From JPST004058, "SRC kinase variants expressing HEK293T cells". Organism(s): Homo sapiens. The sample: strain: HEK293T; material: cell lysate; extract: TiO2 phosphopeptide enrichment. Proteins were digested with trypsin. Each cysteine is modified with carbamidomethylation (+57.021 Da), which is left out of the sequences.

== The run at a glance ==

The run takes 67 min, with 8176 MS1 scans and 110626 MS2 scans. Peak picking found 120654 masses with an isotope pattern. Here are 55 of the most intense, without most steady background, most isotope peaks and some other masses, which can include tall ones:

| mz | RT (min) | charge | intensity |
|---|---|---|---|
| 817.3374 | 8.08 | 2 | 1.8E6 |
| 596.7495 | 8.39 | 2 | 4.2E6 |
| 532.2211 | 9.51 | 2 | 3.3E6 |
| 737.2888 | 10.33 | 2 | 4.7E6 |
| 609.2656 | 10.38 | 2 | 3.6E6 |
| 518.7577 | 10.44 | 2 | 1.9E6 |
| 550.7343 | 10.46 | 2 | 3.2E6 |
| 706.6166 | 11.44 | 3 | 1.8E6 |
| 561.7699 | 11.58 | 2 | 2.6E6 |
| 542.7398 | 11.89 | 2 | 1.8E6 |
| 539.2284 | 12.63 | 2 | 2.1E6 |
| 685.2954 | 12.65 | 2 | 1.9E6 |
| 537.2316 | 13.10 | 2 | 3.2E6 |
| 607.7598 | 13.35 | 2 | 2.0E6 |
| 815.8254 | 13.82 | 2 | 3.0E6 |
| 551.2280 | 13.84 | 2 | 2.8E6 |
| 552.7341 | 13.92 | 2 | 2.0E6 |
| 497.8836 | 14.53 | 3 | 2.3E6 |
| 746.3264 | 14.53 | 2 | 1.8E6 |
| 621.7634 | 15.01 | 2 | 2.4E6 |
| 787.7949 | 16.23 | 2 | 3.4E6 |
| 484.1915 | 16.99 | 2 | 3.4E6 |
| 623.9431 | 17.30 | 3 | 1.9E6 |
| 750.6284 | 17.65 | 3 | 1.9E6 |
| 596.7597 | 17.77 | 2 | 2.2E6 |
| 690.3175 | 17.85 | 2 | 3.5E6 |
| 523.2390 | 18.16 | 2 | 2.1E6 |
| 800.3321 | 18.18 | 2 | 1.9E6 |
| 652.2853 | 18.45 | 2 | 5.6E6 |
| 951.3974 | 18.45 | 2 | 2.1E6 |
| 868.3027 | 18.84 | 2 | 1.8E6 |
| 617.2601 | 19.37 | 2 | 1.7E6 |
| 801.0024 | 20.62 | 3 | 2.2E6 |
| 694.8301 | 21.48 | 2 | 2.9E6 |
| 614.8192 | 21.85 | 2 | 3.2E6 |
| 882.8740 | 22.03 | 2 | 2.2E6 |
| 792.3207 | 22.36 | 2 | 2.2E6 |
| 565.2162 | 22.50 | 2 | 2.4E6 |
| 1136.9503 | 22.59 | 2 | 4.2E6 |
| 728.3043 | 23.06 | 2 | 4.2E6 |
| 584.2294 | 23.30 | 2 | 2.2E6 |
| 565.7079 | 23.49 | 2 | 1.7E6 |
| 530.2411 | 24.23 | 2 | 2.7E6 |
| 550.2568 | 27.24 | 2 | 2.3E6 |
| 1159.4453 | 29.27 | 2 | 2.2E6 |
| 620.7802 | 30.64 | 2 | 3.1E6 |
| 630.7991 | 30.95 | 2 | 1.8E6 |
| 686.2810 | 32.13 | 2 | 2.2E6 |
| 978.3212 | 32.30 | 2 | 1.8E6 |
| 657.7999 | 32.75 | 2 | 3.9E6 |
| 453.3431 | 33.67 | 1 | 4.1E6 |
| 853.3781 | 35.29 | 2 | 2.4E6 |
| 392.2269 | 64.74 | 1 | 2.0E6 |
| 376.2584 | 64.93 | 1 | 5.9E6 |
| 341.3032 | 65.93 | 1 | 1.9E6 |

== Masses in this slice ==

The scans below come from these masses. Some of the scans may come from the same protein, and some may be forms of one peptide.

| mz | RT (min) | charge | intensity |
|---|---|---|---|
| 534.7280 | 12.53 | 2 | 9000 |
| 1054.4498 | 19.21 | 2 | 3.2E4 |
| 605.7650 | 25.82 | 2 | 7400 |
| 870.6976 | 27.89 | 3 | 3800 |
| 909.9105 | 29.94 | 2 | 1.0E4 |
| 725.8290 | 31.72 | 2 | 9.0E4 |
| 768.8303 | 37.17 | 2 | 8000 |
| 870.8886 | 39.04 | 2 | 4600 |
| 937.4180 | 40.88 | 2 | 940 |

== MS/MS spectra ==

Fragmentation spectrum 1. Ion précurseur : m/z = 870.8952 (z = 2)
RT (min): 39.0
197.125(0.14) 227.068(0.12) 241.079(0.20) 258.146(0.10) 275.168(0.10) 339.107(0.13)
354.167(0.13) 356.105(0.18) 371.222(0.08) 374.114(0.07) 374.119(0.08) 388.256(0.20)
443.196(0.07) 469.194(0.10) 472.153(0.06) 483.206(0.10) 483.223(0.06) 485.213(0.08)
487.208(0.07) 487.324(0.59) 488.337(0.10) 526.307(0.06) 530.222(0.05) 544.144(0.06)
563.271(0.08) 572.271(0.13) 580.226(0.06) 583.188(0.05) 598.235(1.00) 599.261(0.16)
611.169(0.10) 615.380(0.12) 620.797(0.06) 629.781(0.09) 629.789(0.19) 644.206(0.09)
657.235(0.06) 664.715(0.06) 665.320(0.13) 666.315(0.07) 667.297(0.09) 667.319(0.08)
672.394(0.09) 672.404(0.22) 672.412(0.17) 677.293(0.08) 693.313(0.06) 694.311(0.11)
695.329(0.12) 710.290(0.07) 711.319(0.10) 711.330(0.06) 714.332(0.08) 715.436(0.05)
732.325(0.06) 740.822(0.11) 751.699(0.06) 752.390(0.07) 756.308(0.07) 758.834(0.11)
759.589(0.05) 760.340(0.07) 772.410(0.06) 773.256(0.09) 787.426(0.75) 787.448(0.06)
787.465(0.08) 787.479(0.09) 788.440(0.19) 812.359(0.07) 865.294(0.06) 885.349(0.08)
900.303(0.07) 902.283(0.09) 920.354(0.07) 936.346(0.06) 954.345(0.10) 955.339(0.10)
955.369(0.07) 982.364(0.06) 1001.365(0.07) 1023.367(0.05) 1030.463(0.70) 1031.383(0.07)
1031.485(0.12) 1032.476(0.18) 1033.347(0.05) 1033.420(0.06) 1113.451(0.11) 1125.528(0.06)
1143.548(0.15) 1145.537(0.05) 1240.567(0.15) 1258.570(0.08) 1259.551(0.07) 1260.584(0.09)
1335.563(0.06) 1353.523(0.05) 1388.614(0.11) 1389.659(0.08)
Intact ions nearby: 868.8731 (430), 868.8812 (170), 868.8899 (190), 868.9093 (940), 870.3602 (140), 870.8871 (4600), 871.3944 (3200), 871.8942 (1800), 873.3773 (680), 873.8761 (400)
Leading candidate: (pyro)-QLEEDLY(ph)DGQVLQK
Certainty: 99%
Ion assignments:
a2 197.125
y2-17 258.146
y2 275.168
b3 354.167
internal EED 374.119
y3 388.256
b4 483.206
y4 487.324
internal Y(ph)DGQ 544.144
y9-18^2 563.271
y9^2 572.271
b5-18 580.226
b5 598.235
y5 615.380
y10^2 629.789
y6 672.404
b6-18 693.313
y11^2 694.311
b6 711.319
y12^2 758.834
y7 787.426
b7-18 936.346
b7 954.345
y8 1030.463
y9-18 1125.528
y9 1143.548
y10-18 1240.567
y10 1258.570
b11 1353.523

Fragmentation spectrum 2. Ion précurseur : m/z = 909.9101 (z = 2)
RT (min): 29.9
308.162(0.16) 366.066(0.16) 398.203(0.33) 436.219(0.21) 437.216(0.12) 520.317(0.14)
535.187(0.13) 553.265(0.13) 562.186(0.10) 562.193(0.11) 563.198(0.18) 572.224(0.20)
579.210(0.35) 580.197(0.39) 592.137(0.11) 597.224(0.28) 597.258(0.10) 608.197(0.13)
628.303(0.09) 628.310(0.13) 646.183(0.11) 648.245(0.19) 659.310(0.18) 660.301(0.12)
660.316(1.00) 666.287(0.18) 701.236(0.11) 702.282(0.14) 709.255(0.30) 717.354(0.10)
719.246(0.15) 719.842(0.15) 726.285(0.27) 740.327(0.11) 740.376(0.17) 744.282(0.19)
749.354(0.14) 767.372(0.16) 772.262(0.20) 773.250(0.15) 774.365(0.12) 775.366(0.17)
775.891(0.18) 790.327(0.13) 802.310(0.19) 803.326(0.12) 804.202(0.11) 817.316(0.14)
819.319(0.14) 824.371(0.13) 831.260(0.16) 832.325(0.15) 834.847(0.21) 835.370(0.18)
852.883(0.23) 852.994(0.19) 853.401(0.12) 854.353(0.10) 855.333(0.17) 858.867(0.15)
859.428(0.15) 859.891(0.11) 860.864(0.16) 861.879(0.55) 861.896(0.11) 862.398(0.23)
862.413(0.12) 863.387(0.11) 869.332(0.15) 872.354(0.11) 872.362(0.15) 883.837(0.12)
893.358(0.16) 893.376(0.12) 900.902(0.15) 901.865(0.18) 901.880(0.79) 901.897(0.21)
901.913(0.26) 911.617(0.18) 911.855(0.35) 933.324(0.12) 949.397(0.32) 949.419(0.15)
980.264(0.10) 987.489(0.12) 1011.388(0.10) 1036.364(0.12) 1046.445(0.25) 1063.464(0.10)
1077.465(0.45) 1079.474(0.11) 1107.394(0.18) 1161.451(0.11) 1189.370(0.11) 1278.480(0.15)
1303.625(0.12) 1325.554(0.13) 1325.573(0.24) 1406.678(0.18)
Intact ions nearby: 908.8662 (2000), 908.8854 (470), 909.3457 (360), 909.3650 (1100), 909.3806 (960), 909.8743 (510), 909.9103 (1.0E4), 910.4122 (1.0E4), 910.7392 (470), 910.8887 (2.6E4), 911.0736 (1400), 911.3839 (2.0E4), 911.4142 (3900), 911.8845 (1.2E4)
Leading candidate: YGIS(ph)SMIQSQEKPDR
Certainty: 35%
Close rivals: YGISS(ph)MIQSQEKPDR (prob. 20%)
Ion assignments, assuming the first:
b6-18 701.236
b6 719.246
b7 832.325
y7 859.428
b8-98 862.413
p-18^2 900.902
y8 987.489

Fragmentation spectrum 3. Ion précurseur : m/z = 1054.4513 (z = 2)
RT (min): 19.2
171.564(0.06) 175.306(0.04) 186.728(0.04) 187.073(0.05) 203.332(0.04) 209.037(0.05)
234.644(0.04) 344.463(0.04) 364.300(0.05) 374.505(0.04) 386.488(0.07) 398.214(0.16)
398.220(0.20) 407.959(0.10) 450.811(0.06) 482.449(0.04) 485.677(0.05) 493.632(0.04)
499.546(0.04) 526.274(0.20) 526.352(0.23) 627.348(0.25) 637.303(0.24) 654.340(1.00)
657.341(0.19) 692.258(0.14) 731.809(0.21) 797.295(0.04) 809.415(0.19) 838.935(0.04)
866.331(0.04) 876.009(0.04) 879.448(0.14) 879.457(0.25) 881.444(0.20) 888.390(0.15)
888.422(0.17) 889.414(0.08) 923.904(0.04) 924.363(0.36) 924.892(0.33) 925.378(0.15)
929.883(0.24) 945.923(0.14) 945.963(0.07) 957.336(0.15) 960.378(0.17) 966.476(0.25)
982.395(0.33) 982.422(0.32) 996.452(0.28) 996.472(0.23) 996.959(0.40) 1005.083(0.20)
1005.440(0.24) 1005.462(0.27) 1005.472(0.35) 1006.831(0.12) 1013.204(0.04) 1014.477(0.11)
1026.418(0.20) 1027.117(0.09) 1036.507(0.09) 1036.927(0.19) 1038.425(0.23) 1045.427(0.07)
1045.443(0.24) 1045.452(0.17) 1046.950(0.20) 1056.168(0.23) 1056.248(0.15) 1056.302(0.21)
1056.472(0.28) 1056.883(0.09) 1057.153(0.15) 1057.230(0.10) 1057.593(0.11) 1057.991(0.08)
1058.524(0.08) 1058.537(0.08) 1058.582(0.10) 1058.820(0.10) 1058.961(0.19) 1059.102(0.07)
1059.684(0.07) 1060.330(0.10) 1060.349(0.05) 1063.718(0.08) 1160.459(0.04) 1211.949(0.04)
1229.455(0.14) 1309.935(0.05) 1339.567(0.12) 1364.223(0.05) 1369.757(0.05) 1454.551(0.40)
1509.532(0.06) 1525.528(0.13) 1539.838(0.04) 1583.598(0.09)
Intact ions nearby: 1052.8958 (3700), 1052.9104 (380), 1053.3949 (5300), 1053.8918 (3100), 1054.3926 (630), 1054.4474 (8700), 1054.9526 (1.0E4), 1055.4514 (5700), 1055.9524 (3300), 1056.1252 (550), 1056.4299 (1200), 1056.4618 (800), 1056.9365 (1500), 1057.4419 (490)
Leading candidate: FIHQQPQSSS(ph)PVY(ph)GSSAK
Certainty: 65%
Close rivals: FIHQQPQSS(ph)SPVY(ph)GSSAK (prob. 20%)
Ion assignments, assuming the first:
b3 398.220
b4 526.274
b5-17 637.303
b5 654.340
y6 692.258
b7 879.448
y8 888.390
y16^2 924.363
b8 966.476
p-98^2 1005.462
p-18^2 1045.443
y11 1229.455
y13 1454.551

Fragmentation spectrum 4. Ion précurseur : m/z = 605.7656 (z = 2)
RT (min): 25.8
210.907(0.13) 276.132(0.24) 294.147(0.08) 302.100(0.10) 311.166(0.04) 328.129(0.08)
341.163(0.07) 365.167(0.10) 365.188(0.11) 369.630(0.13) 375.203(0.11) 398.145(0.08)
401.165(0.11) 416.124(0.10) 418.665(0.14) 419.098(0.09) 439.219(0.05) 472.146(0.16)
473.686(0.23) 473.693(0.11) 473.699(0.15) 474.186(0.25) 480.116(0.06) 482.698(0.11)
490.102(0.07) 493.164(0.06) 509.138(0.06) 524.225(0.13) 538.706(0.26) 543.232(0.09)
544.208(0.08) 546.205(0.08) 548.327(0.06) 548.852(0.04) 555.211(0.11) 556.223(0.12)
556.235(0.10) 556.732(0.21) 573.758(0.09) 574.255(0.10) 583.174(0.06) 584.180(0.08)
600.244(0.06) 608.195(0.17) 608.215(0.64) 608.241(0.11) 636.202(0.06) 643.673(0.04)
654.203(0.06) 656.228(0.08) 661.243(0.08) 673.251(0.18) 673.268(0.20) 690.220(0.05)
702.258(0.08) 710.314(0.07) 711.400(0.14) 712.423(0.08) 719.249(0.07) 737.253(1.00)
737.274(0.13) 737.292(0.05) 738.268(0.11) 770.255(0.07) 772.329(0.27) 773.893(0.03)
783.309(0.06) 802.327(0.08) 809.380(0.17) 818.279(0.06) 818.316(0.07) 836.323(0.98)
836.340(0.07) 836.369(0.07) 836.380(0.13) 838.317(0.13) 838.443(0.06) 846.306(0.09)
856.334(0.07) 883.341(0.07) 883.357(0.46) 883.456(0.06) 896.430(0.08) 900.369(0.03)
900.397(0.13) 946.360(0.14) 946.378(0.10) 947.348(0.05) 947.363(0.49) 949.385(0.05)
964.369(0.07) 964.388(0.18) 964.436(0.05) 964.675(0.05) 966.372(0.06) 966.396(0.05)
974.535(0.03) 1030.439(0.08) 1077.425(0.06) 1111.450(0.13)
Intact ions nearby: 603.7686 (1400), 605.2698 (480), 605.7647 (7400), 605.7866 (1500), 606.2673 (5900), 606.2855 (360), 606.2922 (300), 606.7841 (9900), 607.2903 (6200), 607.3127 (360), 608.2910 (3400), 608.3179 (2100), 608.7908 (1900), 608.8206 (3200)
Leading candidate: VFQVEY(ph)AM(ox)K
Certainty: 99%
Ion assignments:
y2 294.147
y3 365.188
b3 375.203
y6^2 418.665
internal VEY(ph) 472.146
y7-18^2 473.693
y7-17^2 474.186
y7^2 482.698
y8^2 556.235
y4 608.215
y5-18 719.249
y5 737.253
y6-64 772.329
y6-18 818.316
y6 836.323
b7-17 900.369
y7-18 946.378
y7-17 947.363
y7 964.388
y8 1111.450

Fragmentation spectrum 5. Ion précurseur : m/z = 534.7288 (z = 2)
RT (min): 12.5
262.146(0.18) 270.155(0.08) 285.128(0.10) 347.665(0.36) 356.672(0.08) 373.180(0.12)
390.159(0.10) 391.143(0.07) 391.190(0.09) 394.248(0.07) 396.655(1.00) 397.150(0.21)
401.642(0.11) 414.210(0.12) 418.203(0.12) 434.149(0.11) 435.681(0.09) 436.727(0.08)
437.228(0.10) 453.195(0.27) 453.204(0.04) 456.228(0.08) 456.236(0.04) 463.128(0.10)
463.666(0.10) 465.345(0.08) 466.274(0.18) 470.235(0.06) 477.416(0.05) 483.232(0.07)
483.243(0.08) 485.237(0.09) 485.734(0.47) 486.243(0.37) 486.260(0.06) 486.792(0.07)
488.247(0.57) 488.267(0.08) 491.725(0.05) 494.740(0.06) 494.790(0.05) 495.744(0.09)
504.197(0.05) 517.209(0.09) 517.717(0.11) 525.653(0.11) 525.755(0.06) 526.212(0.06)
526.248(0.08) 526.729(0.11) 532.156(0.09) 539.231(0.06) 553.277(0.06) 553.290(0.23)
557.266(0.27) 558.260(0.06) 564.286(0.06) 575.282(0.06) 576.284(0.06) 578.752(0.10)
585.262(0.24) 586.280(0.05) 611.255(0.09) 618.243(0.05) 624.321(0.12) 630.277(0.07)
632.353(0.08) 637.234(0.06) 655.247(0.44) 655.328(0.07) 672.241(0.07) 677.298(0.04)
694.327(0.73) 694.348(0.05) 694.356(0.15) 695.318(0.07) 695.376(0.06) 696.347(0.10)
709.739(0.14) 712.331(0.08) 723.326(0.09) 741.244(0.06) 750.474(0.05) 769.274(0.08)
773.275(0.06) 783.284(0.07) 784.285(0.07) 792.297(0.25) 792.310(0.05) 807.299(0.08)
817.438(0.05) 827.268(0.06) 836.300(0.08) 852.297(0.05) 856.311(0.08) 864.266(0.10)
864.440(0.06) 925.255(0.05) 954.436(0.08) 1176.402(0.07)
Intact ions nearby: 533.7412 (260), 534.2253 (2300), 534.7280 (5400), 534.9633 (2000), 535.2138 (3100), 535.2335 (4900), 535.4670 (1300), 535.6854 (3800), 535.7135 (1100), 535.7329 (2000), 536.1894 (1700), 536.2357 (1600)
Leading candidate: YLHS(ph)PESR
Certainty: 99%
Ion assignments:
y2 262.146
y6-98^2 347.665
y3-18 373.180
y3 391.190
y6^2 396.655
b3 414.210
y7^2 453.195
y4-18 470.235
b4-98 483.232
p-98^2 485.734
y4 488.247
p-17^2 526.212
y5-98 557.266
y5-18 637.234
y5 655.247
y6-98 694.327
y6 792.297
b6 807.299

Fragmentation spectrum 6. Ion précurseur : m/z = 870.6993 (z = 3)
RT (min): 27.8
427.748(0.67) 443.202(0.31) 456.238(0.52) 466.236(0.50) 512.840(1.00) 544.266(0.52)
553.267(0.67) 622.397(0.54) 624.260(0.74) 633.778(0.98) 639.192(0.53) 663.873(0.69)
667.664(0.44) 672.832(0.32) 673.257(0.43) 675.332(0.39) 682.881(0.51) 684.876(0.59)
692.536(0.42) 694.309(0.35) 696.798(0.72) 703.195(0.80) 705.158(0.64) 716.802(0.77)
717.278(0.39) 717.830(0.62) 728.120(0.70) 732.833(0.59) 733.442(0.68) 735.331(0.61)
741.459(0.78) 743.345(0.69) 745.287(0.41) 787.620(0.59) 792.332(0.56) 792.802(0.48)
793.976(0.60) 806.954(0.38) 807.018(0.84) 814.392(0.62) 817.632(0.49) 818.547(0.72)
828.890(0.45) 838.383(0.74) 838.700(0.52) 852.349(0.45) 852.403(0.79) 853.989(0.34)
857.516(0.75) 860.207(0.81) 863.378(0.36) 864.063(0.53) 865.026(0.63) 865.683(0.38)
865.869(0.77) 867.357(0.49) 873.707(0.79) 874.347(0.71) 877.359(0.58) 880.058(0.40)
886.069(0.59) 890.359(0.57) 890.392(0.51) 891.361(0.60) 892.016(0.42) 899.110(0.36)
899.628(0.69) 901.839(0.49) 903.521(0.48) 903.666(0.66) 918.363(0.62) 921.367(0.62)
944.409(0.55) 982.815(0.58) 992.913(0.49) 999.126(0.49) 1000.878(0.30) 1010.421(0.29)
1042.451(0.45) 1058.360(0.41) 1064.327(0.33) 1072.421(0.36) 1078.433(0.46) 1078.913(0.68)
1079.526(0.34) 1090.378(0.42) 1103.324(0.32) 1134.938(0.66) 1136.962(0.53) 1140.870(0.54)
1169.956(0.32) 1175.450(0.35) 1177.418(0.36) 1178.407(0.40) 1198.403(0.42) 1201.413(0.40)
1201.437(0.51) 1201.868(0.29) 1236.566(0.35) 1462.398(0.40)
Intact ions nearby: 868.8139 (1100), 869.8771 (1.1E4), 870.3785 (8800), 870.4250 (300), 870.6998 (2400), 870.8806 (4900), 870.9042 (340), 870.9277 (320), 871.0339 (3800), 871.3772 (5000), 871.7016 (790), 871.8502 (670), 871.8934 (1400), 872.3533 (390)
Leading candidate: VLENGEDHGVAGSPAS(ph)PAS(ph)IEEER
Certainty: 70%
Close rivals: VLENGEDHGVAGS(ph)PASPAS(ph)IEEER (prob. 20%)
Ion assignments, assuming the first:
y11^2 673.257
y5 675.332
y13^2 745.287
p-17^3 865.026
b8-17 877.359
y17-18^2 918.363
y8 1010.421
y21^2 1134.938
y9 1177.418

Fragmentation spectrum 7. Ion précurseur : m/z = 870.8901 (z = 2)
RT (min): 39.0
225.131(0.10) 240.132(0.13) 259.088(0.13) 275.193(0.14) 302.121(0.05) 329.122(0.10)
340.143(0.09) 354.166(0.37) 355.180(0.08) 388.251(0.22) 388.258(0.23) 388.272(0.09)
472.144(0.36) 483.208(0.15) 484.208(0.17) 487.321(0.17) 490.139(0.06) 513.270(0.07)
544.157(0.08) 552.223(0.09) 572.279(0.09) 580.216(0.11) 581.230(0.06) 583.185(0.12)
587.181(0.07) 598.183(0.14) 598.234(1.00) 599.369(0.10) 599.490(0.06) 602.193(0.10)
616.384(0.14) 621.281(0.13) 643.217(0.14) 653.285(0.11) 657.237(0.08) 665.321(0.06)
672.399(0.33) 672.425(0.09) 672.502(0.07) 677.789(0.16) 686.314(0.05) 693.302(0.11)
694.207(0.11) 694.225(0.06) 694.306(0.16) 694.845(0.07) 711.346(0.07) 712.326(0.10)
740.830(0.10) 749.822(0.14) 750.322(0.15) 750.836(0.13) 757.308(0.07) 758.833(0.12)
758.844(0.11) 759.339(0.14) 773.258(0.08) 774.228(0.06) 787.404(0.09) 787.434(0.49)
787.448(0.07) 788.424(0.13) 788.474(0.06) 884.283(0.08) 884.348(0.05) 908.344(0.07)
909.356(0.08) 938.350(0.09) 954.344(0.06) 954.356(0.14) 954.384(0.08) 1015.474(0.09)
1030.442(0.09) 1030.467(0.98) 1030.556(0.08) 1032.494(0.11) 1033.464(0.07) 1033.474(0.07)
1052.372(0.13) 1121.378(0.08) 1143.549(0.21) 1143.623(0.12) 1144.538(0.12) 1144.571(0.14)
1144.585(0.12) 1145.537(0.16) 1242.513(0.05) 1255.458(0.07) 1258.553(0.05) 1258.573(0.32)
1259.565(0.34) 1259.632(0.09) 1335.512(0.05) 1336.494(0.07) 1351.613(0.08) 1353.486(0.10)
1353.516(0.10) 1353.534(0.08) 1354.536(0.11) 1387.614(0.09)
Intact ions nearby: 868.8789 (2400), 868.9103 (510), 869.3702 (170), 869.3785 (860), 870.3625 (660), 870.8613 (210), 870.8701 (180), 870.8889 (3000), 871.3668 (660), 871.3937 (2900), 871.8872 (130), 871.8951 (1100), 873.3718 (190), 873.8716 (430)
Same precursor as scan 1 and at about the same time. Shared peaks include that scan's y6, y7, y8, y9, y9^2, y10, y11^2 and y12^2.
Leading candidate: (pyro)-QLEEDLY(ph)DGQVLQK
Certainty: 99%
Ion assignments:
b3 354.166
y3 388.258
internal DLY(ph) 472.144
b4 483.208
y4 487.321
y9^2 572.279
b5-18 580.216
b5 598.234
y10-17^2 621.281
y6 672.399
b6-18 693.302
y11^2 694.306
y12-18^2 749.822
y12-17^2 750.322
y12^2 758.833
y12^2 iso1 759.339
y7 787.434
b7 954.344
y8 1030.467
y9 1143.549
y10 1258.573
b11-18 1335.512
b11-17 1336.494
b11 1353.534
b11 iso1 1354.536
y11 1387.614

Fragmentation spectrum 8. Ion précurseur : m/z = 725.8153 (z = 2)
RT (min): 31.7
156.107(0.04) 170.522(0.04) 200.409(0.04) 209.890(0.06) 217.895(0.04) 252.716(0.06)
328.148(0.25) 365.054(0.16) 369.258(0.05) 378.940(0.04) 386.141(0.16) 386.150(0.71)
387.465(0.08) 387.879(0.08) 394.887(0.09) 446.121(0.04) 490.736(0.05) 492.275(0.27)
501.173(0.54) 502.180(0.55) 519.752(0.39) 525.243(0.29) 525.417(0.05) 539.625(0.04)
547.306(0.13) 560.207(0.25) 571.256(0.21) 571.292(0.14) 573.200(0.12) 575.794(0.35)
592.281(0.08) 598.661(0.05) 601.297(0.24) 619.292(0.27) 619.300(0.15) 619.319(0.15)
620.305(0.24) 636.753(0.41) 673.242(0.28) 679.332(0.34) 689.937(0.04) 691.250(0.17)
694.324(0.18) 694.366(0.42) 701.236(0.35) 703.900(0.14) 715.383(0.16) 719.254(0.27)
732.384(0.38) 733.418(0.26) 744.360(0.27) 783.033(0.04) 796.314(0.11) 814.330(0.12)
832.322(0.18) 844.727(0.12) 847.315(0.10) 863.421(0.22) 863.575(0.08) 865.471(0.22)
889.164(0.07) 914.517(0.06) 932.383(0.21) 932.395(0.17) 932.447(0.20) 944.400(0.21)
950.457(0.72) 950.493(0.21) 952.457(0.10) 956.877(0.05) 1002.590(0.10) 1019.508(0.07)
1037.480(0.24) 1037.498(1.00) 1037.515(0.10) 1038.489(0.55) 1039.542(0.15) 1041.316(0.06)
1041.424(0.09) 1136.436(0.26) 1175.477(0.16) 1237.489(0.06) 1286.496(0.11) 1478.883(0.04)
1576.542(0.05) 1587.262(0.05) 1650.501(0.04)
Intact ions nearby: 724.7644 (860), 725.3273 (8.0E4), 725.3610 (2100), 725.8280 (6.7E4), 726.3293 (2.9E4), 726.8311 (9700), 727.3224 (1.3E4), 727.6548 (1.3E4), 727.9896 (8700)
Leading candidate: Y(ph)GISSMIQSQEK
Certainty: 99%
Ion assignments:
a3 386.150
b4 501.173
y10^2 575.794
y5-18 601.297
y5 619.300
a6 691.250
b6-18 701.236
b6 719.254
y6 732.384
b7-18 814.330
b7 832.322
y7 863.421
y8-18 932.447
y8 950.457
y9 1037.498
b10 1175.477
b11-18 1286.496

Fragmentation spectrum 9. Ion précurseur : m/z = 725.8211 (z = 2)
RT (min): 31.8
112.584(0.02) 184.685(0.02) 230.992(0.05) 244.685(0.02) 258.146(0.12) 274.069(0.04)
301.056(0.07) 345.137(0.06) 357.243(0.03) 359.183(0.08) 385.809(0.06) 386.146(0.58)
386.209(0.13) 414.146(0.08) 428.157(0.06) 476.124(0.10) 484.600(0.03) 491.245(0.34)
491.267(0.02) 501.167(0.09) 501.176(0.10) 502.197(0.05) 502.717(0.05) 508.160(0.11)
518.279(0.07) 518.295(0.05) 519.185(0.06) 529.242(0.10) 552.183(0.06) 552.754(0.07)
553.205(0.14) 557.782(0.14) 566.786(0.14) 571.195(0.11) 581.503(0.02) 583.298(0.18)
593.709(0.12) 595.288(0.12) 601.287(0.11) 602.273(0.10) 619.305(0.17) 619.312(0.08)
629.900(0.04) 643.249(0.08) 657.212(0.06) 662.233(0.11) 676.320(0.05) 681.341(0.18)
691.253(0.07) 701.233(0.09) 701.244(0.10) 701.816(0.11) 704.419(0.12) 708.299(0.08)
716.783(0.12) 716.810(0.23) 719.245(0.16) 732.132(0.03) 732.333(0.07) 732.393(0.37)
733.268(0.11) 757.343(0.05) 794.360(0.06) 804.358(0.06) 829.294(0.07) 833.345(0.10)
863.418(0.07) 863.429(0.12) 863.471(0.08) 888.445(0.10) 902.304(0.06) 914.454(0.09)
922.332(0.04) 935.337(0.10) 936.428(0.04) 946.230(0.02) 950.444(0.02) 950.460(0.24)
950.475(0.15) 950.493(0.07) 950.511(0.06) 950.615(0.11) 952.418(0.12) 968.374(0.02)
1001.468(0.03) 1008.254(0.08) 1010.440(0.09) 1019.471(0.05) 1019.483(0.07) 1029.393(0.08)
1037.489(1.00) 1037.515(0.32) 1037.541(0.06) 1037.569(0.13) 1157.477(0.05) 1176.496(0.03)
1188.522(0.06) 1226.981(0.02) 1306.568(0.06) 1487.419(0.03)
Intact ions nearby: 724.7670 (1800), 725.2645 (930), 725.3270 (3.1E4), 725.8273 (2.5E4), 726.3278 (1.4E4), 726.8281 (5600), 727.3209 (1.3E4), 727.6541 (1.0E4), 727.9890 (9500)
The same precursor as scan 8 and at about the same time. Shared peaks include scan 8's b4, b6, y5, y6, y7, y8 and y9.
Leading candidate: Y(ph)GISSMIQSQEK
Certainty: 99%
Ion assignments:
y2-18 258.146
b2 301.056
internal SQE 345.137
a3 386.146
y3-18 386.209
b3 414.146
y4 491.245
b4 501.176
y10-18^2 566.786
y11-18^2 595.288
y5-18 601.287
y5-17 602.273
y5 619.305
a6 691.253
b6-18 701.233
p-18^2 716.810
b6 719.245
y6 732.393
y7 863.429
y8 950.460
y9-18 1019.483
b9-18 1029.393
y9 1037.489
b10-18 1157.477

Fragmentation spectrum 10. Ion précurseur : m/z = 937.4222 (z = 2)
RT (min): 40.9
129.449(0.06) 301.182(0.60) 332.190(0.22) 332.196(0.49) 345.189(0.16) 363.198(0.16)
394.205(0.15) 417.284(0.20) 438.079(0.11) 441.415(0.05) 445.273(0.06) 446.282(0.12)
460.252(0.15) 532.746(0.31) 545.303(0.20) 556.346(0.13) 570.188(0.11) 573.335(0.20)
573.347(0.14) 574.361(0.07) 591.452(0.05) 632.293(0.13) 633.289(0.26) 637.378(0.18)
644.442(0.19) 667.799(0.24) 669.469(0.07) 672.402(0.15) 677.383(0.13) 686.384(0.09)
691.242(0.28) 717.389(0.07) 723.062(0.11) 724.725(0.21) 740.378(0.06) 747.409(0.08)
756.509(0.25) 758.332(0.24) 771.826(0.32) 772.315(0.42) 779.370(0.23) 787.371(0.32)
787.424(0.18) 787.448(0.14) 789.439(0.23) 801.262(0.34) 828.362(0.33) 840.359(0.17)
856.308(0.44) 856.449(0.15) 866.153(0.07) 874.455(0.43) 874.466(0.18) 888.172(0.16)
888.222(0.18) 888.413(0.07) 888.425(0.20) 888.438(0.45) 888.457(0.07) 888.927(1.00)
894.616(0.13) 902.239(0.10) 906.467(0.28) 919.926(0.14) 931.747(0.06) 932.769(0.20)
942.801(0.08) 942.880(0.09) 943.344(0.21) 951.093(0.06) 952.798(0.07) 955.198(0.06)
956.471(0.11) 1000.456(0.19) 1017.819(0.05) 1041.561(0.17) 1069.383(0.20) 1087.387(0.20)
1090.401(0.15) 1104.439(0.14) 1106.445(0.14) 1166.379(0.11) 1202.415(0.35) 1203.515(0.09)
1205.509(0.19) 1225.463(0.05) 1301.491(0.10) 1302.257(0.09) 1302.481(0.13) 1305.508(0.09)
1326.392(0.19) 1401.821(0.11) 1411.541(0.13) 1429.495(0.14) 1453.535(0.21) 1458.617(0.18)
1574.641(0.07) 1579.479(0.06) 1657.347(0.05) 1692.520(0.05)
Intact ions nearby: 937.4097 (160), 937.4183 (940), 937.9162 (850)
Leading candidate: FALLQVDSGSGSDS(ph)EPGK
Certainty: 45%
Close rivals: FALLQVDSGSGS(ph)DSEPGK (prob. 40%)
Ion assignments, assuming the first:
y3 301.182
b3 332.196
a4 417.284
b4 445.273
b5 573.335
b6 672.402
y8-98 758.332
y15^2 771.826
y16-98^2 779.370
b7 787.424
y16^2 828.362
y8 856.308
b8-18 856.449
b8 874.466
p-98^2 888.425
y9 943.344
y11-18 1069.383
y11 1087.387
y12-98 1104.439
y12 1202.415
y13-98 1203.515
y13 1301.491
y14-18 1411.541

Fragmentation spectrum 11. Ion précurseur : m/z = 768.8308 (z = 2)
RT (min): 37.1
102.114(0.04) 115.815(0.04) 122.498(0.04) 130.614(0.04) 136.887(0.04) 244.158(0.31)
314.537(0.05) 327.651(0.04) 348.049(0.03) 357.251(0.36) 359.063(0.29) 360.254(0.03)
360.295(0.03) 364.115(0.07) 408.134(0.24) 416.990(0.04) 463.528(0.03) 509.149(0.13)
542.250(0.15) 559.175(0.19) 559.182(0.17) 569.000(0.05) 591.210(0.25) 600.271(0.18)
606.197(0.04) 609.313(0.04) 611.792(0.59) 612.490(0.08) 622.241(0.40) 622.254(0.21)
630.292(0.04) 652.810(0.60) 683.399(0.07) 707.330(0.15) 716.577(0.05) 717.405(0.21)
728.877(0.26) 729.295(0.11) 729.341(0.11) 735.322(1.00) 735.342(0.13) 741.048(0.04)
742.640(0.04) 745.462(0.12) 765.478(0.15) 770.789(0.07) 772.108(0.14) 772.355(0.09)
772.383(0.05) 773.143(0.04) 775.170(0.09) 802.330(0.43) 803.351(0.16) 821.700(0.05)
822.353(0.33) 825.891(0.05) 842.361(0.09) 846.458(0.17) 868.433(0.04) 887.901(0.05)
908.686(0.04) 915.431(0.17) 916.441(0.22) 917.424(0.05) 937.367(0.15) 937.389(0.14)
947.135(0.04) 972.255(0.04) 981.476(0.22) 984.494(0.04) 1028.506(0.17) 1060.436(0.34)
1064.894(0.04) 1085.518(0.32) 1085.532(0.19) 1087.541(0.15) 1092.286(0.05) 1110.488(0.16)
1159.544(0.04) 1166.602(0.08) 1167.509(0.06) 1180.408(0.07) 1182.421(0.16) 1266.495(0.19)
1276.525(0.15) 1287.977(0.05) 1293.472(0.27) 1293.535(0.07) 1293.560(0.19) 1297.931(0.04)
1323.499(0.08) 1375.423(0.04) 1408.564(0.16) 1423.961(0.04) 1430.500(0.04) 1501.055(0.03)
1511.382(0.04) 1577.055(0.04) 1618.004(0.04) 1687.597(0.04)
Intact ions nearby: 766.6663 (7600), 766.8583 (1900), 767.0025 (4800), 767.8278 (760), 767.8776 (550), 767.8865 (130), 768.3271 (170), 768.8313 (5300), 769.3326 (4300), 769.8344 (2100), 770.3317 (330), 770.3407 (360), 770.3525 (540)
Leading candidate: Y(ph)AHGLISDY(ph)IPK
Certainty: 99%
Ion assignments:
y3 357.251
b4 509.149
internal ISDY(ph) 559.182
y4 600.271
y10^2 611.792
b5 622.241
a6 707.330
b6 735.322
y6 802.330
b7 822.353
y7 915.431
b8 937.389
y8 1028.506
y9 1085.532
b9 1180.408
b10 1293.472

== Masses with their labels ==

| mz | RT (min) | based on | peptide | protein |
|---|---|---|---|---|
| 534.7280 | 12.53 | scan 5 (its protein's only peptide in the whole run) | YLHS(ph)PESR | KAT6B (rests on one peptide) |
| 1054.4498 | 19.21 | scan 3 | FIHQQPQSSS(ph)PVY(ph)GSSAK (site uncertain) | PXN |
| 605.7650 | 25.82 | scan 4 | VFQVEY(ph)AM(ox)K | PSMA3 |
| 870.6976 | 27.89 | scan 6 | VLENGEDHGVAGSPAS(ph)PAS(ph)IEEER (site uncertain) | BRPF3 |
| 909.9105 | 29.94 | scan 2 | YGIS(ph)SMIQSQEKPDR (only a guess) | DARS1, if the peptide is right |
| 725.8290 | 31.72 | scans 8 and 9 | Y(ph)GISSMIQSQEK | DARS1 |
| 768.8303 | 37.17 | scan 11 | Y(ph)AHGLISDY(ph)IPK | RNASEH2B |
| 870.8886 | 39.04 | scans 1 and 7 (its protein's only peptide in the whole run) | (pyro)-QLEEDLY(ph)DGQVLQK | PARVB (rests on one peptide) |
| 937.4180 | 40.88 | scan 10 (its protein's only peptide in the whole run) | FALLQVDSGSGSDS(ph)EPGK (site uncertain) | GKAP1 (rests on one peptide) |